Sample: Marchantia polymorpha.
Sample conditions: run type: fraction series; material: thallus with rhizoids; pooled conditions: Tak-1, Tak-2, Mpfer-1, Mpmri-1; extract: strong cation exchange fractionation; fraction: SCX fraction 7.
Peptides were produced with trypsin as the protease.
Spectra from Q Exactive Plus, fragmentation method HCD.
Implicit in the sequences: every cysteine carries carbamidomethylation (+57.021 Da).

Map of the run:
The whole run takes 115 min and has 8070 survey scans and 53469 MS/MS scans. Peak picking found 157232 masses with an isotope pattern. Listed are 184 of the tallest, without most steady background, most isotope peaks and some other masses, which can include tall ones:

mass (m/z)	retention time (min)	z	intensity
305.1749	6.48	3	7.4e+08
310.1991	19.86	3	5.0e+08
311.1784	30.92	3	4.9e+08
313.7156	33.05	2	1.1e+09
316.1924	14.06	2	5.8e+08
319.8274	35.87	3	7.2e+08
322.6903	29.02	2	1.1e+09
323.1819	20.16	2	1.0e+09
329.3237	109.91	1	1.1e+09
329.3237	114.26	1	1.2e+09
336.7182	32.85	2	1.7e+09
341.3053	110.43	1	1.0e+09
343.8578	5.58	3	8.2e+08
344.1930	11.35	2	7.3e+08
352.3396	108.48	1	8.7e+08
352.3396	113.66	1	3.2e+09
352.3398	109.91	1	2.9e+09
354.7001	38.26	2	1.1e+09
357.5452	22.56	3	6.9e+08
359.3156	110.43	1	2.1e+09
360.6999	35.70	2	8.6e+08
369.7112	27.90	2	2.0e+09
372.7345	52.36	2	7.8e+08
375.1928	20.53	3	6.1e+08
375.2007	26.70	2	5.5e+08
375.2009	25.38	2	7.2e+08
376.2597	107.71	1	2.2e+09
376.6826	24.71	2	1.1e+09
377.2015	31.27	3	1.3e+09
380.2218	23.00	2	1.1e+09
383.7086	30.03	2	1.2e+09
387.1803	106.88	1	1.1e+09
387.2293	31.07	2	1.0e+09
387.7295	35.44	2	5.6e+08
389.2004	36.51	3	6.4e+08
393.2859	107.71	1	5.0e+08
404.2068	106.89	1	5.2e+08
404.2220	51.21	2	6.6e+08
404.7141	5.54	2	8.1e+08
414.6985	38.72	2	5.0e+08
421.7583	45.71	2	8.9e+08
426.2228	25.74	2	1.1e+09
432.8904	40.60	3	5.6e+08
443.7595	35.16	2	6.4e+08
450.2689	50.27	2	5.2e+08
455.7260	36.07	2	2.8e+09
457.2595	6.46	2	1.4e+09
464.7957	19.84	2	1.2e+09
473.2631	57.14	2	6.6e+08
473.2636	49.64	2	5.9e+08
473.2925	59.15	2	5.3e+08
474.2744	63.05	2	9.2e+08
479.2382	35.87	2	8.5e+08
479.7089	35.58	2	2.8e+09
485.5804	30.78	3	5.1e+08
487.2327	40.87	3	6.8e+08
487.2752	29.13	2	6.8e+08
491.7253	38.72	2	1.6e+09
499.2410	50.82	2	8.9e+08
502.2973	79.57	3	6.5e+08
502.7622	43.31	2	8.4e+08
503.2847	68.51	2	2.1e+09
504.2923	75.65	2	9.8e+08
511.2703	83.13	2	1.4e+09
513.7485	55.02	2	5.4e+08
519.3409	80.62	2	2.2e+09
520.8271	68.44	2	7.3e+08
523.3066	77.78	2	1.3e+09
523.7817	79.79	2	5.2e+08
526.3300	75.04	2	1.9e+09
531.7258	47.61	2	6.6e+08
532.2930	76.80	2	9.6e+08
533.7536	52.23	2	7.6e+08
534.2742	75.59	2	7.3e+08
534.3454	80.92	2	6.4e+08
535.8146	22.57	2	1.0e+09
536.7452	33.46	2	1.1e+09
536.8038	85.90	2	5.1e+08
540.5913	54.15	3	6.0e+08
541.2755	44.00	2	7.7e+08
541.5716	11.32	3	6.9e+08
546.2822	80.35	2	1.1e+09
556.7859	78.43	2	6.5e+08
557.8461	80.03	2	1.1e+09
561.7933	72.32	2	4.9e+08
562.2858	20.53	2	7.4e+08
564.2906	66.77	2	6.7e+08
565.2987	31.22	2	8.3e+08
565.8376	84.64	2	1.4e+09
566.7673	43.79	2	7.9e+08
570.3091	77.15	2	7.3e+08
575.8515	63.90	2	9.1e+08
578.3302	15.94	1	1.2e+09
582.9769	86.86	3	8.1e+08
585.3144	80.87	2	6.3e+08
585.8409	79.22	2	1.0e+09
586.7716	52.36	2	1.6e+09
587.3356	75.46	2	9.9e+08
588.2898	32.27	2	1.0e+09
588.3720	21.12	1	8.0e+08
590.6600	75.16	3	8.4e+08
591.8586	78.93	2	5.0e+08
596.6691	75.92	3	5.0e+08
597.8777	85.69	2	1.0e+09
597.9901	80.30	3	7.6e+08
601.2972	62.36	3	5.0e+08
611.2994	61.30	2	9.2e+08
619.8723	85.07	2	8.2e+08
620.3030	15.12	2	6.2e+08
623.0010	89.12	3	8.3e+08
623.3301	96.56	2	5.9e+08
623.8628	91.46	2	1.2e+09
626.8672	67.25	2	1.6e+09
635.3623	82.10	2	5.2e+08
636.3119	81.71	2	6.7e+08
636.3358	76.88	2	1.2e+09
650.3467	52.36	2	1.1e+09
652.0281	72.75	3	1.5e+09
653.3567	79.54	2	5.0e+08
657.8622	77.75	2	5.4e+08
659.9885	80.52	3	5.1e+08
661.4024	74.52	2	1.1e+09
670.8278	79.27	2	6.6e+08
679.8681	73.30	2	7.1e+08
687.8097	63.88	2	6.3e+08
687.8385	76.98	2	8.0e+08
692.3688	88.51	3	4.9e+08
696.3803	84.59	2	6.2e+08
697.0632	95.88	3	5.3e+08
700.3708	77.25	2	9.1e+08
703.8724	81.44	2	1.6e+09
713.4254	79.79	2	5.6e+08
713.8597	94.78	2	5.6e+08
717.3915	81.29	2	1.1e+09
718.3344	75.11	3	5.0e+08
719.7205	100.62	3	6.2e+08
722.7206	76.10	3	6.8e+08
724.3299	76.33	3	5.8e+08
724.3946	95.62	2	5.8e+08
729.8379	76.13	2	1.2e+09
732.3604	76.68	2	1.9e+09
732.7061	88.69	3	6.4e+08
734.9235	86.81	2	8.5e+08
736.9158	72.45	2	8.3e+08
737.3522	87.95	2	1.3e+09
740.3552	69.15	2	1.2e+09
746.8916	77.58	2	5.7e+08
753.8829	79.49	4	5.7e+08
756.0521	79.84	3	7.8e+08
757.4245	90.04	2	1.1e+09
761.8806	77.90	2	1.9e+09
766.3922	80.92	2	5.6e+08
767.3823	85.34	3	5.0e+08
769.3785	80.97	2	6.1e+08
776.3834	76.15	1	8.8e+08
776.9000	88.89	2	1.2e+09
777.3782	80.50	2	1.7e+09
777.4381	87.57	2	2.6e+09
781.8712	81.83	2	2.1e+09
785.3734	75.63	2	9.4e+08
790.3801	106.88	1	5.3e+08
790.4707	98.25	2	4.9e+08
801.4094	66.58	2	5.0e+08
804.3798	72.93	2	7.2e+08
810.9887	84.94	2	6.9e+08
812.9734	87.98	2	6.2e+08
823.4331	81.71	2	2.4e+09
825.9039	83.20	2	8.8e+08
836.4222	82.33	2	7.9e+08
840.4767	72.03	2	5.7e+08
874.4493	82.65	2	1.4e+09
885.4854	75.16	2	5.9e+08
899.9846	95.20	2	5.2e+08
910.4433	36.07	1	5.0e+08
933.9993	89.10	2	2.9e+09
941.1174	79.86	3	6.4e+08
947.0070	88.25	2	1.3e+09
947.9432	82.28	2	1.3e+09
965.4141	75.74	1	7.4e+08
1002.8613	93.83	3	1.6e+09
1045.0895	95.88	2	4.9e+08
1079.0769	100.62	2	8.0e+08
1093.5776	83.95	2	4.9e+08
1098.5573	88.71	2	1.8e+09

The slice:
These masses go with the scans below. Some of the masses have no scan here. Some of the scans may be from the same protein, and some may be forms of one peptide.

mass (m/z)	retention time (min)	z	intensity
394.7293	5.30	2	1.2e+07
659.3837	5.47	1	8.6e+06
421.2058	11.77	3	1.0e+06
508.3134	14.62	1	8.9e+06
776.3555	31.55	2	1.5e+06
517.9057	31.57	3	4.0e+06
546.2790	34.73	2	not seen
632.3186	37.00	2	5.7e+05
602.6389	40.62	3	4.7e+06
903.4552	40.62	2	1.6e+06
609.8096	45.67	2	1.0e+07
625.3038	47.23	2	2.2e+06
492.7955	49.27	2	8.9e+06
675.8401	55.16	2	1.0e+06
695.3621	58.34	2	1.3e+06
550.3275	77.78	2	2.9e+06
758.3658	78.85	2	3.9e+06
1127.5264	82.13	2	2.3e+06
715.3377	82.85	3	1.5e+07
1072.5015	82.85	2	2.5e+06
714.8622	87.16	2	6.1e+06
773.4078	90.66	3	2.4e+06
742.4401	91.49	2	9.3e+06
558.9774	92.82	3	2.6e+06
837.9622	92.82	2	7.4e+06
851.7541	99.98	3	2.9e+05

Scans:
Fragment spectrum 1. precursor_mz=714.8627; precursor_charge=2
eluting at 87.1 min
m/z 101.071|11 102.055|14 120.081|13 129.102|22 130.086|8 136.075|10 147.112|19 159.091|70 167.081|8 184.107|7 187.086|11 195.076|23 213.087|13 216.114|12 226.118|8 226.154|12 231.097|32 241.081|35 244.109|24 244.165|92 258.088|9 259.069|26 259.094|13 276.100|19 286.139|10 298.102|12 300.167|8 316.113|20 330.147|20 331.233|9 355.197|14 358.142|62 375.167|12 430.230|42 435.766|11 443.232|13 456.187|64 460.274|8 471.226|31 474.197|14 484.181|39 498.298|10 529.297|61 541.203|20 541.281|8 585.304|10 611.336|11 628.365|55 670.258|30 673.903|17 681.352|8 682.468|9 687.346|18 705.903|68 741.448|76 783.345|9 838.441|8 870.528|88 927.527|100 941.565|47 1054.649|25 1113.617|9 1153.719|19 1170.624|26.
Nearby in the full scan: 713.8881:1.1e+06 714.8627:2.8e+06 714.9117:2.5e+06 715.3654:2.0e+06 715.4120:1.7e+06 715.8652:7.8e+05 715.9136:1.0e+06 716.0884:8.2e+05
Fragment matches: 147.112 (y1), 244.165 (y2), 430.230 (y4), 529.297 (y5), 628.365 (y6), 741.448 (y7), 927.527 (y8), 1170.624 (y10), 259.094 (b2), 316.113 (b3), 129.102 (y1-H2O), 130.086 (y1-NH3), 226.154 (y2-H2O), 355.197 (y3-H2O), 611.336 (y6-NH3), 241.081 (b2-H2O), 298.102 (b3-H2O), 484.181 (b4-H2O), 670.258 (b5-H2O), 783.345 (b6-H2O), 102.055 (a1), 231.097 (a2), 216.114 (int(GW-CO)), 244.109 (int(GW)), 286.139 (int(VGE)), 300.167 (int(WL)), 159.091 (imm. W)
Top candidate: EEGWWLVVGEPK
How sure: secure, 99%

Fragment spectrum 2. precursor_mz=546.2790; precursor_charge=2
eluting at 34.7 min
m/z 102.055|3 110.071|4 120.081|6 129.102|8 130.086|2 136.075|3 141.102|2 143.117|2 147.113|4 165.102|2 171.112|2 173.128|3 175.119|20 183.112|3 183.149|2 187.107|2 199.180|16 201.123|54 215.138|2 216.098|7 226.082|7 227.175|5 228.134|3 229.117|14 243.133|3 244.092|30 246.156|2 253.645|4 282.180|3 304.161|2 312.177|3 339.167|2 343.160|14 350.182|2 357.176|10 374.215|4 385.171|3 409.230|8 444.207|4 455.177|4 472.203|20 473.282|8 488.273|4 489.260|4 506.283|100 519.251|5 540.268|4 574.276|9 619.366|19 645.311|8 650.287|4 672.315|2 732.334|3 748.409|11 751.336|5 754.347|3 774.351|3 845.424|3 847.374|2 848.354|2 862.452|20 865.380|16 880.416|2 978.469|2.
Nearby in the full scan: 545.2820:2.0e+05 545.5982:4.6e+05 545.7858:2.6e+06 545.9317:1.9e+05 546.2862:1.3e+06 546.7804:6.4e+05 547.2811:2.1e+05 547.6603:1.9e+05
Fragment matches: 175.119 (y1), 304.161 (y2), 519.251 (y4), 650.287 (y5), 751.336 (y6), 865.380 (y7), 978.469 (y8), 227.175 (b2), 847.374 (y7-H2O), 848.354 (y7-NH3), 199.180 (a2), 102.055 (imm. E)
Top candidate: LLNTMSQER
How sure: probable, 90%
Likely interfering peptide: DINELPPHR (2+), giving 229.117 (b2), 312.177 (y2), 343.160 (b3), 409.230 (y3), 472.203 (b4), 506.283 (y4), 619.366 (y5), 748.409 (y6), 862.452 (y7)

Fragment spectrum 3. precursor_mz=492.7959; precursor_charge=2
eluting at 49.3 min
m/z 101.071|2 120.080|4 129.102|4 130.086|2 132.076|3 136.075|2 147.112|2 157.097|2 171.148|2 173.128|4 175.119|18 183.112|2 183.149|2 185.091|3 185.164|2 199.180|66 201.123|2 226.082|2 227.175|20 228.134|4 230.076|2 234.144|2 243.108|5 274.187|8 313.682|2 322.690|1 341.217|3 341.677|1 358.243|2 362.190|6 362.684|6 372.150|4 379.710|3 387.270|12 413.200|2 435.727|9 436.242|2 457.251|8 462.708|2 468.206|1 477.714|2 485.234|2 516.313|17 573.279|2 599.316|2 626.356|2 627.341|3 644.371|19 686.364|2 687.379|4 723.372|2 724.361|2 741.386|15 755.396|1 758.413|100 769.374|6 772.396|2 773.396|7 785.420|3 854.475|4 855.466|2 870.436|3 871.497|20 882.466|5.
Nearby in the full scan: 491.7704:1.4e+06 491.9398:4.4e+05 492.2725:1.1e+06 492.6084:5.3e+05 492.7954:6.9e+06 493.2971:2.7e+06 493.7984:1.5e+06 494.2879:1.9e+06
Fragment matches: 175.119 (y1), 274.187 (y2), 387.270 (y3), 516.313 (y4), 644.371 (y5), 322.690 (y5^2), 758.413 (y6), 379.710 (y6^2), 871.497 (y7), 227.175 (b2), 341.217 (b3), 626.356 (y5-H2O), 627.341 (y5-NH3), 313.682 (y5-H2O^2), 741.386 (y6-NH3), 854.475 (y7-NH3), 199.180 (a2), 228.134 (int(LN)), 243.108 (int(NQ)), 372.150 (int(NQE)), 485.234 (int(LNQE)), 101.071 (imm. Q)
Top candidate: LLNQEIVR
How sure: secure, 99%

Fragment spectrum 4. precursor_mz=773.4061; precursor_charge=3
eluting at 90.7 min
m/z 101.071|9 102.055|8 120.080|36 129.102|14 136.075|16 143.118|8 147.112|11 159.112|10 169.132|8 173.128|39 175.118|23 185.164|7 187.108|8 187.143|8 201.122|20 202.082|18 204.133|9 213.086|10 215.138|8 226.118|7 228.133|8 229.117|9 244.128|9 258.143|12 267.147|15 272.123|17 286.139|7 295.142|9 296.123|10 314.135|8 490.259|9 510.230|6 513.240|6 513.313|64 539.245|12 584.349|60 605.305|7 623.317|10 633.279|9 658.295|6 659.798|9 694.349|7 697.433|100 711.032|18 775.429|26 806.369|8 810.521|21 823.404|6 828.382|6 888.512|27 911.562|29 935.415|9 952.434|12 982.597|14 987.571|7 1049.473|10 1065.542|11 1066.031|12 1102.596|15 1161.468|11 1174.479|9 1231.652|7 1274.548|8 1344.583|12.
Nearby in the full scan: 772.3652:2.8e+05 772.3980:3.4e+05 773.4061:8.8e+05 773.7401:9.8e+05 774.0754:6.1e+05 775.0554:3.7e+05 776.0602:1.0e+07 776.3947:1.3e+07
Fragment matches: 175.118 (y1), 513.313 (y4), 584.349 (y5), 697.433 (y6), 810.521 (y7), 911.562 (y8), 982.597 (y9), 295.142 (b2), 510.230 (b4), 623.317 (b5), 694.349 (b6), 823.404 (b7), 952.434 (b8), 1049.473 (b9), 605.305 (b5-H2O), 806.369 (b7-NH3), 935.415 (b8-NH3), 267.147 (a2), 187.143 (int(TL-CO)), 213.086 (int(PD)), 215.138 (int(TL)), 226.118 (int(PQ)), 244.128 (int(TAA)), 296.123 (int(PDT-H2O)), 314.135 (int(PDT)), 101.071 (imm. Q), 102.055 (imm. E), 120.080 (imm. F)
Top candidate: FFNTLAEEPDTAATILAPQIR
How sure: secure, 99%

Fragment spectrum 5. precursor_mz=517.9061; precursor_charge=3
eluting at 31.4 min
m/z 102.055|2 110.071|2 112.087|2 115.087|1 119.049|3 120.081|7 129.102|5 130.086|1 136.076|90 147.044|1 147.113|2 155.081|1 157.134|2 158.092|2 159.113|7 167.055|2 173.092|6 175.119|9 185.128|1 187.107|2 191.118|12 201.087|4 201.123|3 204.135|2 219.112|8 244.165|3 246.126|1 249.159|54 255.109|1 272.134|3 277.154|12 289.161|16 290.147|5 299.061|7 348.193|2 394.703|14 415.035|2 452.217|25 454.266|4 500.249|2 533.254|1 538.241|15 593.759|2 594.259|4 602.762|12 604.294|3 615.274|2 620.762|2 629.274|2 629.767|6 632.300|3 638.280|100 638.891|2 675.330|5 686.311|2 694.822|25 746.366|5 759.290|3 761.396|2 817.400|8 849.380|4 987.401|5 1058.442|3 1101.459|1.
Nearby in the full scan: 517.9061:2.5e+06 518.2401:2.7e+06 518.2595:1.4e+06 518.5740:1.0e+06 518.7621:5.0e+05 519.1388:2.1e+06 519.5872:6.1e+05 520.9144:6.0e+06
Fragment matches: 175.119 (y1), 289.161 (y2), 632.300 (y5), 394.703 (y6^2), 452.217 (y7^2), 538.241 (y9^2), 602.762 (y10^2), 638.280 (y11^2), 694.822 (y12^2), 277.154 (b2), 348.193 (b3), 158.092 (y1-NH3), 272.134 (y2-NH3), 500.249 (y4-NH3), 615.274 (y5-NH3), 1058.442 (y9-NH3), 593.759 (y10-H2O^2), 629.274 (y11-H2O^2), 629.767 (y11-NH3^2), 686.311 (y12-NH3^2), 249.159 (a2), 157.134 (int(LA-CO)), 173.092 (int(AE-CO)), 185.128 (int(LA)), 201.087 (int(AE)), 102.055 (imm. E), 112.087 (imm. R-NH3), 136.076 (imm. Y)
Top candidate: YLAEGDDRDVENR
How sure: secure, 99%
Likely interfering peptide: AFAAAADAAEK (2+), giving 147.113 (y1), 219.112 (b2), 533.254 (y5), 604.294 (y6), 675.330 (y7), 746.366 (y8), 817.400 (y9)

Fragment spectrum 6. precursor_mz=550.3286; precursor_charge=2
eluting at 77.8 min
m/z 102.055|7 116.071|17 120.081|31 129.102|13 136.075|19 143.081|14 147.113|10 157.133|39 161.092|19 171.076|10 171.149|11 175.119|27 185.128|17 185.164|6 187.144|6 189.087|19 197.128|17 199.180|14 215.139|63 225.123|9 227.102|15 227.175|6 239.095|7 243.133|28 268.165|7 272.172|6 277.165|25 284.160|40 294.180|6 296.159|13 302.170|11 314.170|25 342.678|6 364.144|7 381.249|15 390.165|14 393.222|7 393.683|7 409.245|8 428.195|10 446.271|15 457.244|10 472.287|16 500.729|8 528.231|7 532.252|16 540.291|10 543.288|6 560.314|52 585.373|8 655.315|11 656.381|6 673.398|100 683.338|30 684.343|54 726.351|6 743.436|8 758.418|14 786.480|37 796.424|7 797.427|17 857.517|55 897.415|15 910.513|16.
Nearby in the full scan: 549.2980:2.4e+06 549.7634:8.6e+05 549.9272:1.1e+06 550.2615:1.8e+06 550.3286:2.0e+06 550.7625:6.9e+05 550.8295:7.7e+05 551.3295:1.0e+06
Fragment matches: 175.119 (y1), 446.271 (y4), 560.314 (y5), 673.398 (y6), 786.480 (y7), 857.517 (y8), 243.133 (b2), 314.170 (b3), 543.288 (y5-NH3), 225.123 (b2-H2O), 296.159 (b3-H2O), 409.245 (b4-H2O), 102.055 (a1), 215.139 (a2)
Top candidate: ELAILNGTLR
How sure: secure, 99%
Likely interfering peptide: STLLPEYFK (2+), giving 147.113 (y1), 189.087 (b2), 294.180 (y2), 302.170 (b3), 457.244 (y3), 683.338 (y5), 796.424 (y6)

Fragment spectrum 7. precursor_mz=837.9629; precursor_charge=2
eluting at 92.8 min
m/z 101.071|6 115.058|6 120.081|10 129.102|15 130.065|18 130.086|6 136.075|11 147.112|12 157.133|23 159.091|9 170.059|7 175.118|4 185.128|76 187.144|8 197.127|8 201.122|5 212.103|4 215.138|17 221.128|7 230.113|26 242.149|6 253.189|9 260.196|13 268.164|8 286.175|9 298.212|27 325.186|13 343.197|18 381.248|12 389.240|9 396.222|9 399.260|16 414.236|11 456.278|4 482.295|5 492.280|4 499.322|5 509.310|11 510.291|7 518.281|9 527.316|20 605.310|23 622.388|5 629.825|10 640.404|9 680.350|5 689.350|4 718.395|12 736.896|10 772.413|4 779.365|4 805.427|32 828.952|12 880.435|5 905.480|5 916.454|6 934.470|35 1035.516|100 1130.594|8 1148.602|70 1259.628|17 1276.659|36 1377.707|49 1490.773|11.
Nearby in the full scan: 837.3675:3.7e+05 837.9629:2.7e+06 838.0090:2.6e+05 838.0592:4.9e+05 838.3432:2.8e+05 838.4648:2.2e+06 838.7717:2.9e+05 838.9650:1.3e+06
Fragment matches: 147.112 (y1), 260.196 (y2), 389.240 (y3), 518.281 (y4), 605.310 (y5), 718.395 (y6), 805.427 (y7), 934.470 (y8), 1035.516 (y9), 1148.602 (y10), 1276.659 (y11), 1377.707 (y12), 689.350 (y12^2), 185.128 (b2), 298.212 (b3), 399.260 (b4), 527.316 (b5), 640.404 (b6), 129.102 (y1-H2O), 130.086 (y1-NH3), 916.454 (y8-H2O), 1130.594 (y10-H2O), 1259.628 (y11-NH3), 629.825 (y11-H2O^2), 680.350 (y12-H2O^2), 736.896 (y13-H2O^2), 772.413 (y14-H2O^2), 381.248 (b4-H2O), 509.310 (b5-H2O), 510.291 (b5-NH3), 622.388 (b6-H2O), 157.133 (a2), 499.322 (a5), 828.952 (precursor-H2O^2), 187.144 (int(LT-CO)), 197.127 (int(LT-H2O)), 201.122 (int(SL)), 212.103 (int(TQ-H2O)), 215.138 (int(LT)), 230.113 (int(TQ)), 242.149 (int(QL)), 268.164 (int(ALT-H2O)), 286.175 (int(ALT)), 325.186 (int(LTQ-H2O)), 343.197 (int(LTQ)), 414.236 (int(ALTQ)), 456.278 (int(LTQL)), 101.071 (imm. Q)
Top candidate: IALTQLTESLSEELK
How sure: secure, 99%

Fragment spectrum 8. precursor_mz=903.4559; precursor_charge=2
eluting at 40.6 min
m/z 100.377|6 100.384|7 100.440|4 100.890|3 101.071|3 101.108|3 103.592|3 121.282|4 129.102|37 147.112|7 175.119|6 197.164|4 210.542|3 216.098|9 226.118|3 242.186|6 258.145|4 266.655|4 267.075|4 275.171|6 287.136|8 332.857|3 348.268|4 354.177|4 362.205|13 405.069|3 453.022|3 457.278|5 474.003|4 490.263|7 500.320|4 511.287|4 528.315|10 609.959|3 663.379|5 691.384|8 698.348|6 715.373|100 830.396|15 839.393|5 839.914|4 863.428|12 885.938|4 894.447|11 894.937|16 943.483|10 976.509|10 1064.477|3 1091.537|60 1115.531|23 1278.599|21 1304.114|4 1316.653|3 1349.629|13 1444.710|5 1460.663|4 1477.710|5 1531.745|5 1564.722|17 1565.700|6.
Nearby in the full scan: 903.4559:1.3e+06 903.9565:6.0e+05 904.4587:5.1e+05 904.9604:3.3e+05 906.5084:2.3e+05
Fragment matches: 147.112 (y1), 275.171 (y2), 362.205 (y3), 490.263 (y4), 715.373 (y6), 830.396 (y7), 943.483 (y8), 1115.531 (y10), 1278.599 (y11), 1349.629 (y12), 1477.710 (y13), 1564.722 (y14), 242.186 (b2), 457.278 (b4), 528.315 (b5), 691.384 (b6), 863.428 (b8), 976.509 (b9), 1091.537 (b10), 1316.653 (b12), 1444.710 (b13), 1531.745 (b14), 129.102 (y1-H2O), 258.145 (y2-NH3), 698.348 (y6-NH3), 1460.663 (y13-NH3), 511.287 (b5-NH3), 101.108 (a1), 500.320 (a5), 663.379 (a6), 894.447 (precursor-H2O^2), 894.937 (precursor-NH3^2), 216.098 (int(SQ)), 226.118 (int(PQ)), 287.136 (int(SQA)), 354.177 (int(PQQ)), 101.071 (imm. Q)
Top candidate: KISQAYGDIDPQQSQK
How sure: secure, 99%

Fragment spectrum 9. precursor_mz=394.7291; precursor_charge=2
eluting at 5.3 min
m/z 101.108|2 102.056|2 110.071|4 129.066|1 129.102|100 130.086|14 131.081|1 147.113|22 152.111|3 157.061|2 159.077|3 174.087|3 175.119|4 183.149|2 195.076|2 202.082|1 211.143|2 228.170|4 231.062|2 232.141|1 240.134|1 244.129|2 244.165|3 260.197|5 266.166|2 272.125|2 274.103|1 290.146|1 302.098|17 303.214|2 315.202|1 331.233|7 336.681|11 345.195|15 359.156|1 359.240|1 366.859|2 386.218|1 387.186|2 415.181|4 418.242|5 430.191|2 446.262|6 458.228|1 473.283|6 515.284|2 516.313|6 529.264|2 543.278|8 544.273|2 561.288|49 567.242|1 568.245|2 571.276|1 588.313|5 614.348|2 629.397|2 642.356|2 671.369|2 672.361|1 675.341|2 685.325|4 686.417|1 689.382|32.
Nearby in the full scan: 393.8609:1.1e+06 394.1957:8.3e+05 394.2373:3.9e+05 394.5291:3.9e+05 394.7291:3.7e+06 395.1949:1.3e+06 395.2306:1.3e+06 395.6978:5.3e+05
Fragment matches: 147.113 (y1), 260.197 (y2), 331.233 (y3), 446.262 (y4), 561.288 (y5), 689.382 (y6), 345.195 (y6^2), 228.170 (b2), 458.228 (b4), 529.264 (b5), 129.102 (y1-H2O), 130.086 (y1-NH3), 543.278 (y5-H2O), 671.369 (y6-H2O), 672.361 (y6-NH3), 336.681 (y6-NH3^2), 211.143 (b2-NH3), 315.202 (a3), 386.218 (precursor-NH3^2), 231.062 (int(DD)), 244.129 (int(KD)), 302.098 (int(DDA)), 359.156 (int(KDD)), 415.181 (int(DDAL)), 430.191 (int(KDDA)), 101.108 (imm. K)
Top candidate: VKDDALK
How sure: secure, 99%

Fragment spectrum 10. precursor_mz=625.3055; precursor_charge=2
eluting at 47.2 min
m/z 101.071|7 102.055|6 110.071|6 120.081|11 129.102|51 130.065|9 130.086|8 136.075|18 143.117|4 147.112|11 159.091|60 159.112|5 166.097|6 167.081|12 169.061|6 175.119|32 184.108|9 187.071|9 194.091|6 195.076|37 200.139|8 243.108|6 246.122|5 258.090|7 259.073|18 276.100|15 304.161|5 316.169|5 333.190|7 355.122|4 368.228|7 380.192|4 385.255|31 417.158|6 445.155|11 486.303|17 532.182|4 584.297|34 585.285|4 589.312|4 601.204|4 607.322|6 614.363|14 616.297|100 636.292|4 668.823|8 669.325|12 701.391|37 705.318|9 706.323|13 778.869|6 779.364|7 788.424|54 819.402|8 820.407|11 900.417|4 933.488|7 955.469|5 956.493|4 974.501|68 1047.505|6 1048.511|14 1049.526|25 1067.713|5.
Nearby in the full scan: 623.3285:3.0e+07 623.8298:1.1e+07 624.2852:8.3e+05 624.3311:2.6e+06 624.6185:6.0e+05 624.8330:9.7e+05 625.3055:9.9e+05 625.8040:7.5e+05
Fragment matches: 175.119 (y1), 385.255 (y3), 486.303 (y4), 614.363 (y5), 701.391 (y6), 788.424 (y7), 974.501 (y8), 276.100 (b2), 368.228 (y3-NH3), 956.493 (y8-H2O), 258.090 (b2-H2O), 259.073 (b2-NH3), 445.155 (b3-NH3), 532.182 (b4-NH3), 101.071 (a1), 616.297 (precursor-H2O^2), 159.091 (imm. W)
Top candidate: QM[Oxidation]WSSQTPLR
How sure: secure, 99%

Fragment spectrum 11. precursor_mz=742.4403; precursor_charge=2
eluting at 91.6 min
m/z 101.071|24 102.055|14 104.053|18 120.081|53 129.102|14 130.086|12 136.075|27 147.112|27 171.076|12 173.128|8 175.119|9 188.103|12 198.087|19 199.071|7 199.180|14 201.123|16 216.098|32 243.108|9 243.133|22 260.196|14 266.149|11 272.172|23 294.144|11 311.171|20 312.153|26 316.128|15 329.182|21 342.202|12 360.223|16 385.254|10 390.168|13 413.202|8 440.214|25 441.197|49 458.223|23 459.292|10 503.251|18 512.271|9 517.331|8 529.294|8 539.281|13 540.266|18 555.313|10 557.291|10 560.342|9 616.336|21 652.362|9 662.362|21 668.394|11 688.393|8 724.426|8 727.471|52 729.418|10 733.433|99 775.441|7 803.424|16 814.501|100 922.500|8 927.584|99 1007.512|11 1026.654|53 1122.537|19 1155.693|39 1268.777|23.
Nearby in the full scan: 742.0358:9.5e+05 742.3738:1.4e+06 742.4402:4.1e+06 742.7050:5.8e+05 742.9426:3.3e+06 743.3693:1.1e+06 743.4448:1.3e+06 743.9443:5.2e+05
Fragment matches: 147.112 (y1), 260.196 (y2), 517.331 (y5), 727.471 (y7), 814.501 (y8), 927.584 (y9), 1026.654 (y10), 1155.693 (y11), 1268.777 (y12), 216.098 (b2), 329.182 (b3), 458.223 (b4), 557.291 (b5), 129.102 (y1-H2O), 130.086 (y1-NH3), 198.087 (b2-H2O), 199.071 (b2-NH3), 311.171 (b3-H2O), 312.153 (b3-NH3), 440.214 (b4-H2O), 441.197 (b4-NH3), 539.281 (b5-H2O), 540.266 (b5-NH3), 652.362 (b6-H2O), 101.071 (a1), 188.103 (a2), 529.294 (a5), 733.433 (precursor-H2O^2), 173.128 (int(SL-CO)), 201.123 (int(SL)), 243.133 (int(LE)), 342.202 (int(LEV)), 102.055 (imm. E)
Top candidate: QSLEVLSPLSAVLK
How sure: secure, 99%

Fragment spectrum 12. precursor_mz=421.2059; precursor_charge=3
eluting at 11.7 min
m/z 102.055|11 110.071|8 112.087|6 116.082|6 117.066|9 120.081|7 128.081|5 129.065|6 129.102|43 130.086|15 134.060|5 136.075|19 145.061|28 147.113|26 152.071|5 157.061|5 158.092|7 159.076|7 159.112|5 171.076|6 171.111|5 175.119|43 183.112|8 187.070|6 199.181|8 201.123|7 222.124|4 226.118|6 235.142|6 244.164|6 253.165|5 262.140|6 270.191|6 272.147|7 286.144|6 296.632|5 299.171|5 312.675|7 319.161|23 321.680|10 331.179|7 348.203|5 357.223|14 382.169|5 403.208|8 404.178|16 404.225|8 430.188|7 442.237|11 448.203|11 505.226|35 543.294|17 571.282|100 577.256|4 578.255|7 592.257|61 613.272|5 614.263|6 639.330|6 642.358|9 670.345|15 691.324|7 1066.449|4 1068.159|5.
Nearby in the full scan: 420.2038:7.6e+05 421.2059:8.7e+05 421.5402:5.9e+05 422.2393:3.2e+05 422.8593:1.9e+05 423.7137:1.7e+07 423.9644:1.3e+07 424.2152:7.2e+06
Fragment matches: 147.113 (y1), 262.140 (y2), 319.161 (y3), 448.203 (y4), 505.226 (y5), 592.257 (y6), 296.632 (y6^2), 691.324 (y7), 270.191 (b2), 442.237 (b4), 571.282 (b5), 286.144 (b5^2), 670.345 (b6), 129.102 (y1-H2O), 130.086 (y1-NH3), 430.188 (y4-H2O), 253.165 (b2-NH3), 357.223 (a3), 642.358 (a6), 117.066 (int(SG-CO)), 145.061 (int(SG)), 159.076 (int(GE-CO)), 187.070 (int(GE)), 102.055 (imm. E), 112.087 (imm. R-NH3)
Top candidate: LRDGEVSGEGDK
How sure: secure, 99%

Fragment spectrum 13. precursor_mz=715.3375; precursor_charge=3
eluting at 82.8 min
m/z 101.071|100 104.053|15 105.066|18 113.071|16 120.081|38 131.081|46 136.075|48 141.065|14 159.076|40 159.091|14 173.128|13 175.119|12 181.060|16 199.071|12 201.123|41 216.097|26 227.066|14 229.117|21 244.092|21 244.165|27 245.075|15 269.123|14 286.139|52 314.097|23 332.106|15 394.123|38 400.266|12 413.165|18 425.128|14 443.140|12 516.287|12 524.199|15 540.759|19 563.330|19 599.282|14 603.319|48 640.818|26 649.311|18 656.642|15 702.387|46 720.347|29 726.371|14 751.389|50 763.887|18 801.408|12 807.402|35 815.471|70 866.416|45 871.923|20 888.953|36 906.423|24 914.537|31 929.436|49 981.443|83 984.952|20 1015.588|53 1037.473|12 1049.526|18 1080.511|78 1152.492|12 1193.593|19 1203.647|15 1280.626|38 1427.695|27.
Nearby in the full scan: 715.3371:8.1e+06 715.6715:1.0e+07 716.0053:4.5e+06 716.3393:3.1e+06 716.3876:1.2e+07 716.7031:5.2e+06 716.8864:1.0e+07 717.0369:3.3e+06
Fragment matches: 244.165 (y2), 400.266 (y3), 563.330 (y4), 751.389 (y6), 866.416 (y7), 981.443 (y8), 1080.511 (y9), 540.759 (y9^2), 1193.593 (y10), 1280.626 (y11), 640.818 (y11^2), 1427.695 (y12), 763.887 (y13^2), 807.402 (y14^2), 871.923 (y15^2), 929.436 (y16^2), 159.076 (b2), 984.952 (y17-NH3^2), 141.065 (b2-H2O), 269.123 (b3-H2O), 131.081 (a2), 173.128 (int(SI-CO)), 201.123 (int(SI)), 216.097 (int(SQ)), 227.066 (int(DE-H2O)), 244.092 (int(QD)), 245.075 (int(DE)), 314.097 (int(DES-H2O)), 332.106 (int(DES)), 101.071 (imm. Q), 104.053 (imm. M), 120.081 (imm. F), 136.075 (imm. Y)
Top candidate: ASQDESVFSIVDDGMYRPK
How sure: secure, 99%
Likely interfering peptide: YDDMWAGWCVK (2+), giving 394.123 (b3), 649.311 (y5), 720.347 (y6), 906.423 (y7), 1037.473 (y8), 1152.492 (y9)

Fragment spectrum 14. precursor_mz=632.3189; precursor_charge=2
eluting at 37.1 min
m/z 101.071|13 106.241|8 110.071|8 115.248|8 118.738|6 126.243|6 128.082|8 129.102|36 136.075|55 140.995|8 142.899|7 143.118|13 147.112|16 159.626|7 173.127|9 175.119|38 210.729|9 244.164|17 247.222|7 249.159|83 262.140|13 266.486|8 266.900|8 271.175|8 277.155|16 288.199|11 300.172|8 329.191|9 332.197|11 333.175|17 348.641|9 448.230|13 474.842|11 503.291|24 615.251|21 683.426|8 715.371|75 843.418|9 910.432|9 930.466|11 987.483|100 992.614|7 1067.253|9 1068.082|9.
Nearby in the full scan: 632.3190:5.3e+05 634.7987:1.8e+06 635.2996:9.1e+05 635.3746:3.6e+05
Fragment matches: 175.119 (y1), 288.199 (y2), 503.291 (y4), 715.371 (y6), 843.418 (y7), 930.466 (y8), 987.483 (y9), 277.155 (b2), 271.175 (y2-NH3), 249.159 (a2), 101.071 (imm. Q), 136.075 (imm. Y)
Top candidate: YIGSQPDSQIR
How sure: secure, 99%

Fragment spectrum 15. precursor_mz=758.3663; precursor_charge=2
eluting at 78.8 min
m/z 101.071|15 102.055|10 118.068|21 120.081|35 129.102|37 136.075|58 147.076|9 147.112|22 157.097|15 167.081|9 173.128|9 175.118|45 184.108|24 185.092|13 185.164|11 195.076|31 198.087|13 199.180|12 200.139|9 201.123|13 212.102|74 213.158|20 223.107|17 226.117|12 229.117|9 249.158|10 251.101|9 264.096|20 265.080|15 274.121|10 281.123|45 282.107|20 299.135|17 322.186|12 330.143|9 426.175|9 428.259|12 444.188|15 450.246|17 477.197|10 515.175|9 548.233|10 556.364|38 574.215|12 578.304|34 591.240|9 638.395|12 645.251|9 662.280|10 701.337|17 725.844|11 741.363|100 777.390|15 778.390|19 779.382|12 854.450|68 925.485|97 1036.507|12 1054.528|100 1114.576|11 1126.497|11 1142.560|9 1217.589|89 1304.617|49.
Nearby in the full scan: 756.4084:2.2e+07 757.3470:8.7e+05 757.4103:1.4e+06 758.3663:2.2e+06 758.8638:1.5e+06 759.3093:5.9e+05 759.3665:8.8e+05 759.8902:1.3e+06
Fragment matches: 175.118 (y1), 322.186 (y2), 450.246 (y3), 578.304 (y4), 741.363 (y5), 854.450 (y6), 925.485 (y7), 1054.528 (y8), 1217.589 (y9), 1304.617 (y10), 701.337 (y11^2), 212.102 (b2), 299.135 (b3), 591.240 (b5), 662.280 (b6), 1036.507 (y8-H2O), 195.076 (b2-NH3), 281.123 (b3-H2O), 282.107 (b3-NH3), 444.188 (b4-H2O), 574.215 (b5-NH3), 645.251 (b6-NH3), 184.108 (a2), 157.097 (int(PS-CO)), 167.081 (int(PS-H2O)), 185.092 (int(PS)), 223.107 (int(SY-CO)), 251.101 (int(SY)), 477.197 (int(PSYE)), 548.233 (int(PSYEA)), 101.071 (imm. Q), 102.055 (imm. E), 120.081 (imm. F), 136.075 (imm. Y)
Top candidate: NPSYEALYQQFR
How sure: secure, 99%

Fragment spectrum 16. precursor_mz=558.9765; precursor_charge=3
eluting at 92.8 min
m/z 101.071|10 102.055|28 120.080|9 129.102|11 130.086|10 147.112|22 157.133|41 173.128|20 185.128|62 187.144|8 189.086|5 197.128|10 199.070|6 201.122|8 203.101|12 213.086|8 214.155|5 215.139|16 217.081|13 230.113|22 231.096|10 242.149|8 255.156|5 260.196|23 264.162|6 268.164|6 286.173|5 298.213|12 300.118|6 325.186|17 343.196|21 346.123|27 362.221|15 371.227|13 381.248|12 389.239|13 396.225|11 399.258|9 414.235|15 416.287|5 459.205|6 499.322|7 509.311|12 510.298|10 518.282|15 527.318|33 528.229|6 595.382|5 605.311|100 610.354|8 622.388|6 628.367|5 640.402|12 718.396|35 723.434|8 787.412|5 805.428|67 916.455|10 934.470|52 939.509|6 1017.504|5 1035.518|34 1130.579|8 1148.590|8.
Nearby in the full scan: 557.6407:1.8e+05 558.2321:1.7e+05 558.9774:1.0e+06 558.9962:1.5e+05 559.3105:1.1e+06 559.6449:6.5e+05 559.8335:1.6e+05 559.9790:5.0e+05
Same neutral mass as scan 7, in a different charge state and at about the same time. The peaks in common include scan 7's y2, y3, y4, y5, y6, y7, y8 and y9.
Fragment matches: 147.112 (y1), 260.196 (y2), 389.239 (y3), 518.282 (y4), 605.311 (y5), 718.396 (y6), 805.428 (y7), 934.470 (y8), 1035.518 (y9), 185.128 (b2), 298.213 (b3), 399.258 (b4), 527.318 (b5), 640.402 (b6), 129.102 (y1-H2O), 130.086 (y1-NH3), 371.227 (y3-H2O), 787.412 (y7-H2O), 916.455 (y8-H2O), 1017.504 (y9-H2O), 381.248 (b4-H2O), 509.311 (b5-H2O), 622.388 (b6-H2O), 723.434 (b7-H2O), 939.509 (b9-H2O), 157.133 (a2), 499.322 (a5), 173.128 (int(SL-CO)), 187.144 (int(LT-CO)), 189.086 (int(ES-CO)), 197.128 (int(LT-H2O)), 199.070 (int(ES-H2O)), 201.122 (int(SL)), 203.101 (int(TE-CO)), 213.086 (int(TE-H2O)), 214.155 (int(QL-CO)), 215.139 (int(LT)), 217.081 (int(ES)), 230.113 (int(TQ)), 231.096 (int(TE)), 242.149 (int(QL)), 268.164 (int(ALT-H2O)), 286.173 (int(ALT)), 325.186 (int(LTQ-H2O)), 343.196 (int(LTQ)), 346.123 (int(SEE)), 414.235 (int(ALTQ)), 459.205 (int(LSEE)), 101.071 (imm. Q), 102.055 (imm. E)
Top candidate: IALTQLTESLSEELK
How sure: secure, 99%

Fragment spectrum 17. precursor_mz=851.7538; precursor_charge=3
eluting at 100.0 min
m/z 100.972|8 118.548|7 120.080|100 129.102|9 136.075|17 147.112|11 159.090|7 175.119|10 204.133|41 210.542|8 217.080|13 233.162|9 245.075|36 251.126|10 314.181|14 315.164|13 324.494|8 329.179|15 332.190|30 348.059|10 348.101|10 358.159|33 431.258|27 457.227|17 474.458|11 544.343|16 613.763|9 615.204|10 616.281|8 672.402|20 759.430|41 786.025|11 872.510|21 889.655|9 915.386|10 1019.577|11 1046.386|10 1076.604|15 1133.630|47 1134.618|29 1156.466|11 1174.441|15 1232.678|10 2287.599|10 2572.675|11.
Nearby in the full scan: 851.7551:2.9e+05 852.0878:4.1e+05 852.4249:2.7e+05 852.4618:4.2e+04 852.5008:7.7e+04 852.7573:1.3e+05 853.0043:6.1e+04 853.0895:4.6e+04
Fragment matches: no assignments
Top candidate: unknown

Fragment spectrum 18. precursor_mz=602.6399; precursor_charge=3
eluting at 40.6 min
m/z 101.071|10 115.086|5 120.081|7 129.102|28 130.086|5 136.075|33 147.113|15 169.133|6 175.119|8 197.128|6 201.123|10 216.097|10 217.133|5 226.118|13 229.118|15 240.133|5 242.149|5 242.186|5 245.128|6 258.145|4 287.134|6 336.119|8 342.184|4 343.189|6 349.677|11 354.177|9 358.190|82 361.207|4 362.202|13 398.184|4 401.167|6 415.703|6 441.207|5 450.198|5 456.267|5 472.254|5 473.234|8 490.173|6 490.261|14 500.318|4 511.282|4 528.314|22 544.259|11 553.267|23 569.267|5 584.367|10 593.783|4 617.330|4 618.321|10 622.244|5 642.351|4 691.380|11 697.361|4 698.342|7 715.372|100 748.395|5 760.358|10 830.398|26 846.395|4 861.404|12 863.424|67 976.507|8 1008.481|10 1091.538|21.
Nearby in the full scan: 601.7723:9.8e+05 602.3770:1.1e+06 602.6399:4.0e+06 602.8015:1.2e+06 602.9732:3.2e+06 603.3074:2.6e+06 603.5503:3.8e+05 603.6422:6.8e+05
Same neutral mass as scan 8, in a different charge state and at about the same time. Shared peaks include that scan's b8, b9, b10, y1, y3, y4, y6 and y7.
Fragment matches: 147.113 (y1), 362.202 (y3), 490.261 (y4), 618.321 (y5), 715.372 (y6), 358.190 (y6^2), 830.398 (y7), 415.703 (y7^2), 242.186 (b2), 528.314 (b5), 691.380 (b6), 748.395 (b7), 863.424 (b8), 976.507 (b9), 1091.538 (b10), 129.102 (y1-H2O), 130.086 (y1-NH3), 258.145 (y2-NH3), 472.254 (y4-H2O), 473.234 (y4-NH3), 697.361 (y6-H2O), 698.342 (y6-NH3), 349.677 (y6-NH3^2), 511.282 (b5-NH3), 846.395 (b8-NH3), 500.318 (a5), 201.123 (int(IS)), 216.097 (int(SQ)), 226.118 (int(PQ)), 229.118 (int(DI)), 287.134 (int(SQA)), 336.119 (int(YGD)), 354.177 (int(PQQ)), 401.167 (int(GDID)), 441.207 (int(PQQS)), 450.198 (int(SQAY)), 569.267 (int(PQQSQ)), 101.071 (imm. Q), 136.075 (imm. Y)
Top candidate: KISQAYGDIDPQQSQK
How sure: secure, 99%

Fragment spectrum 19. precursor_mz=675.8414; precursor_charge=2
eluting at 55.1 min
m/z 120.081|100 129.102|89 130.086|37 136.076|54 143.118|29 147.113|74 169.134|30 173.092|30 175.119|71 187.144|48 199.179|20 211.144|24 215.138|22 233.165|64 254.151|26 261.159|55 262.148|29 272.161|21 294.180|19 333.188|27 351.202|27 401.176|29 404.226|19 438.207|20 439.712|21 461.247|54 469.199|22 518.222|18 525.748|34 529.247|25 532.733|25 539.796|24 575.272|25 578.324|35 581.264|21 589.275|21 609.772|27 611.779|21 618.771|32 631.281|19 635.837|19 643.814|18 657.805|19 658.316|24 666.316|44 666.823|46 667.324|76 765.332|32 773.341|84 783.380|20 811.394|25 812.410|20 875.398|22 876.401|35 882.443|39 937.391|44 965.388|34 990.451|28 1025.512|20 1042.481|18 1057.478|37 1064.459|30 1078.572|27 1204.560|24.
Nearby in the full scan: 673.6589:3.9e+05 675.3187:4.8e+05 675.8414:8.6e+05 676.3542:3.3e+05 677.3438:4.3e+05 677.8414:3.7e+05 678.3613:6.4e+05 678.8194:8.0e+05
Fragment matches: 147.113 (y1), 294.180 (y2), 351.202 (y3), 578.324 (y5), 401.176 (b3), 658.316 (b6), 773.341 (b7), 1057.478 (b10), 529.247 (b10^2), 1204.560 (b11), 129.102 (y1-H2O), 130.086 (y1-NH3), 589.275 (y11-NH3^2), 666.823 (precursor-H2O^2), 667.324 (precursor-NH3^2), 120.081 (imm. F)
Top candidate: REDGSIDLNGFK
How sure: favoured, 65%
Alternative assignments: other (outside chance, 35%)

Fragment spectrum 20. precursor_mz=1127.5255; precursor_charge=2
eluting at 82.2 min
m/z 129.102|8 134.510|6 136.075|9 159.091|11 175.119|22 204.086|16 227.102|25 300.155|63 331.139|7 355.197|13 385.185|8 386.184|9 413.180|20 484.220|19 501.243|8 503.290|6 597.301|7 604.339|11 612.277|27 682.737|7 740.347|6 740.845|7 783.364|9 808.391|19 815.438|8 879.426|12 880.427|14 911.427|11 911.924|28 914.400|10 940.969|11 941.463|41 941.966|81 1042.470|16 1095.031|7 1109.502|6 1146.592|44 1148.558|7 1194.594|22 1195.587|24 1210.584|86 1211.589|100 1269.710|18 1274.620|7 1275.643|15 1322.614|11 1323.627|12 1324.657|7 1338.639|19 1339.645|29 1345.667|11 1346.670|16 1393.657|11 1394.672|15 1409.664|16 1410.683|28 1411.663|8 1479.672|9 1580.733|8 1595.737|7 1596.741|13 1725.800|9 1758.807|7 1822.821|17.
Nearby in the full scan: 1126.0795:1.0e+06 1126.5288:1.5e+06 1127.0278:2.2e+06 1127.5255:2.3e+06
Fragment matches: 175.119 (y1), 503.290 (y4), 604.339 (y5), 808.391 (y7), 879.426 (y8), 1210.584 (y11), 1338.639 (y12), 1409.664 (y13), 1595.737 (y14), 911.427 (y16^2), 300.155 (b3), 914.400 (b8), 1042.470 (b9), 413.180 (b4-H2O), 612.277 (int(PEWAQ)), 136.075 (imm. Y), 159.091 (imm. W), 880.427 (y8 isotope), 911.924 (y16^2 isotope), 1211.589 (y11 isotope), 1339.645 (y12 isotope), 1596.741 (y14 isotope)
Top candidate: IADMPEWAQPAYAGM[Oxidation]TTLNR at M+2
How sure: secure, 98%

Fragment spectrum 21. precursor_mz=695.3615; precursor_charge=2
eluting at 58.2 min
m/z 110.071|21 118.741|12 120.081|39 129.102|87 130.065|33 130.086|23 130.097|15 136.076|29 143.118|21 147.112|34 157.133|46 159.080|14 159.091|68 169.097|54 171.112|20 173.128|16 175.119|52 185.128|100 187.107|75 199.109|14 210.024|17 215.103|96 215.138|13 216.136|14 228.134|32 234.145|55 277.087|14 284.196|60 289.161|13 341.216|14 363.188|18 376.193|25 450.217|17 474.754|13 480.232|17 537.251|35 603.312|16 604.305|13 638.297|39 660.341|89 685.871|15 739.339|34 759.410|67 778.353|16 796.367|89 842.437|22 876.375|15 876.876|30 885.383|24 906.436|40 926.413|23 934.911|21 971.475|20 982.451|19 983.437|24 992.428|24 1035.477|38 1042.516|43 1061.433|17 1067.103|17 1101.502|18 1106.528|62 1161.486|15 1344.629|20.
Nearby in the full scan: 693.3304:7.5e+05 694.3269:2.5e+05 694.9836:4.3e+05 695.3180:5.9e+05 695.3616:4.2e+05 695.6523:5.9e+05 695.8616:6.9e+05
Fragment matches: 175.119 (y1), 289.161 (y2), 376.193 (y3), 603.312 (y5), 660.341 (y6), 759.410 (y7), 906.436 (y8), 1035.477 (y9), 1106.528 (y10), 185.128 (b2), 284.196 (b3), 157.133 (a2)
Top candidate: ALVAEM[Oxidation]VGNLSNR
How sure: secure, 99%

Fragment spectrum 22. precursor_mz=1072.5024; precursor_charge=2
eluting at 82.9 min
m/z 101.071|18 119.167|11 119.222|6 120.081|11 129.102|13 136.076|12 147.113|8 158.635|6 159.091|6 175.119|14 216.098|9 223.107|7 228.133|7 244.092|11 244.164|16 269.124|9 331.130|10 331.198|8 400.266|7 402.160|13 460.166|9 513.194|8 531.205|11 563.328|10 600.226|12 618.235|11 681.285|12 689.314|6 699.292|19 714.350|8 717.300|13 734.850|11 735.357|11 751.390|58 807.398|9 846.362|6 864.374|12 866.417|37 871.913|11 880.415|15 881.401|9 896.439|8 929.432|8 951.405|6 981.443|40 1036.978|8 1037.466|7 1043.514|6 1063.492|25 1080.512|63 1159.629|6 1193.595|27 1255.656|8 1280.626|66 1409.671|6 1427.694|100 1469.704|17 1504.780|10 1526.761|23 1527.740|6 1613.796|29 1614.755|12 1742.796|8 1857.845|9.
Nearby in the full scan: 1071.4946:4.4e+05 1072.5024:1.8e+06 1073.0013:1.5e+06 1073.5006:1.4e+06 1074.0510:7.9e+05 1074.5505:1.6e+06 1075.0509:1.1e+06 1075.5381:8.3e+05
Same neutral mass as scan 13, in a different charge state and at about the same time. Recurring here: that scan's y8, y9, y10, y11, y12, y14^2, y15^2 and y16^2.
Fragment matches: 147.113 (y1), 244.164 (y2), 400.266 (y3), 563.328 (y4), 751.390 (y6), 866.417 (y7), 981.443 (y8), 1080.512 (y9), 1193.595 (y10), 1280.626 (y11), 1427.694 (y12), 714.350 (y12^2), 1526.761 (y13), 1613.796 (y14), 807.398 (y14^2), 871.913 (y15^2), 1857.845 (y16), 929.432 (y16^2), 1036.978 (y18^2), 402.160 (b4), 531.205 (b5), 618.235 (b6), 717.300 (b7), 864.374 (b8), 951.405 (b9), 129.102 (y1-H2O), 1409.671 (y12-H2O), 269.124 (b3-H2O), 513.194 (b5-H2O), 600.226 (b6-H2O), 699.292 (b7-H2O), 846.362 (b8-H2O), 1063.492 (precursor-H2O^2), 216.098 (int(SQ)), 244.092 (int(QD)), 460.166 (int(SQDE)), 101.071 (imm. Q), 120.081 (imm. F), 136.076 (imm. Y)
Top candidate: ASQDESVFSIVDDGMYRPK
How sure: secure, 99%

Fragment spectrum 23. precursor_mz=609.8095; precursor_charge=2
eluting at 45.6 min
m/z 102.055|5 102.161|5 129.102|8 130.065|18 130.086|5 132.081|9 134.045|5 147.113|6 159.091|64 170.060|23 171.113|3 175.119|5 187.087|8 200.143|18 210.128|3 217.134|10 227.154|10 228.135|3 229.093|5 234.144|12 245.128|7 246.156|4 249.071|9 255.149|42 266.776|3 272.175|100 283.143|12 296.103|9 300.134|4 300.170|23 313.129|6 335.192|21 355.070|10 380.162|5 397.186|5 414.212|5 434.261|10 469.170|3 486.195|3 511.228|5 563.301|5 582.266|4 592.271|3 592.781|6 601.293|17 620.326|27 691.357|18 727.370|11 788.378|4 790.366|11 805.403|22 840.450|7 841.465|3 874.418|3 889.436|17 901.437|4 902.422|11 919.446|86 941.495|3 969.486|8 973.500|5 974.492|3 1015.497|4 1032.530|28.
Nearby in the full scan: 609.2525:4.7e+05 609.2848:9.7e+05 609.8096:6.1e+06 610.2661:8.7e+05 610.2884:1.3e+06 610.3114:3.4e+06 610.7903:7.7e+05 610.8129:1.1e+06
Fragment matches: 147.113 (y1), 234.144 (y2), 335.192 (y3), 434.261 (y4), 563.301 (y5), 620.326 (y6), 691.357 (y7), 805.403 (y8), 919.446 (y9), 1032.530 (y10), 300.170 (b2), 414.212 (b3), 129.102 (y1-H2O), 130.086 (y1-NH3), 788.378 (y8-NH3), 901.437 (y9-H2O), 902.422 (y9-NH3), 1015.497 (y10-NH3), 397.186 (b3-NH3), 511.228 (b4-NH3), 582.266 (b5-NH3), 272.175 (a2), 601.293 (precursor-NH3^2), 228.135 (int(LN)), 229.093 (int(NN)), 102.055 (imm. E), 159.091 (imm. W)
Top candidate: WLNNAGEVTSK
How sure: secure, 99%

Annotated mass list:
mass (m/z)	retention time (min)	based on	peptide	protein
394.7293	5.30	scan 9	VKDDALK	RNA helicase (A0A176VG96)
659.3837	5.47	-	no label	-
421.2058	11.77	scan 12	LRDGEVSGEGDK	RNA helicase (A0A176VG96)
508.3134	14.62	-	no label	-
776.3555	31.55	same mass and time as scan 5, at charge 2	YLAEGDDRDVENR	RNA helicase (A0A176VG96)
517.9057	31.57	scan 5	YLAEGDDRDVENR	RNA helicase (A0A176VG96)
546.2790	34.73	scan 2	LLNTMSQER	RNA helicase (A0A176VG96)
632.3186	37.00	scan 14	YIGSQPDSQIR	RNA helicase (A0A176VG96)
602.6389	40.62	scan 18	KISQAYGDIDPQQSQK	RNA helicase (A0A176VG96)
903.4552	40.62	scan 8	KISQAYGDIDPQQSQK	RNA helicase (A0A176VG96)
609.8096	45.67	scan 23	WLNNAGEVTSK	Uncharacterized protein (A0A176VDD6)
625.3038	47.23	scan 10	QM[Oxidation]WSSQTPLR	RNA helicase (A0A176VG96)
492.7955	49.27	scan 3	LLNQEIVR	K Homology domain-containing protein (A0AAF6B6X2)
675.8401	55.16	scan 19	REDGSIDLNGFK (uncertain)	RNA helicase (A0A176VG96), if the peptide is right
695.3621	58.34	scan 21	ALVAEM[Oxidation]VGNLSNR	RNA helicase (A0A176VG96)
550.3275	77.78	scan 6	ELAILNGTLR	K Homology domain-containing protein (A0AAF6B6X2)
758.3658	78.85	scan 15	NPSYEALYQQFR	RNA helicase (A0A176VG96)
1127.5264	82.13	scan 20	IADMPEWAQPAYAGM[Oxidation]TTLNR at M+2	RNA helicase (A0A176VG96)
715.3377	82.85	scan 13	ASQDESVFSIVDDGMYRPK	RNA helicase (A0A176VG96)
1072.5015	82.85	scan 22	ASQDESVFSIVDDGMYRPK	RNA helicase (A0A176VG96)
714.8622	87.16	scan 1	EEGWWLVVGEPK	RNA helicase (A0A176VG96)
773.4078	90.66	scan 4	FFNTLAEEPDTAATILAPQIR	Uncharacterized protein (A0A176VDD6)
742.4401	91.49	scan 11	QSLEVLSPLSAVLK	Uncharacterized protein (A0A176VDD6)
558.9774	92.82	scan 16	IALTQLTESLSEELK	Uncharacterized protein (A0A176VDD6)
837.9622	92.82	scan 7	IALTQLTESLSEELK	Uncharacterized protein (A0A176VDD6)
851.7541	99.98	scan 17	no label	-

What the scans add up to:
- Scans 1, 2, 5, 8, 9, 10, 12, 13, 14, 15, 18, 20, 21 and 22: 12 peptides of RNA helicase (AXG93_1130s1780, A0A176VG96). These scans cover residues 100-118, 173-181, 283-298, 306-318, 402-413, 490-509, 572-584, 1147-1156, 1340-1351, 1504-1514, 1634-1640 and 2097-2108 of its 2178 residues. Scan 19 may belong here too.
- Scans 3 and 6: 2 peptides of K Homology domain-containing protein (Mp_4g06200, A0AAF6B6X2). These scans cover residues 57-64 and 263-272 of its 298 residues.
- Scans 4, 7, 11, 16 and 23: 4 peptides of Uncharacterized protein (AXG93_3022s1080, A0A176VDD6). These scans cover residues 153-163, 233-247, 280-300 and 307-320 of its 358 residues.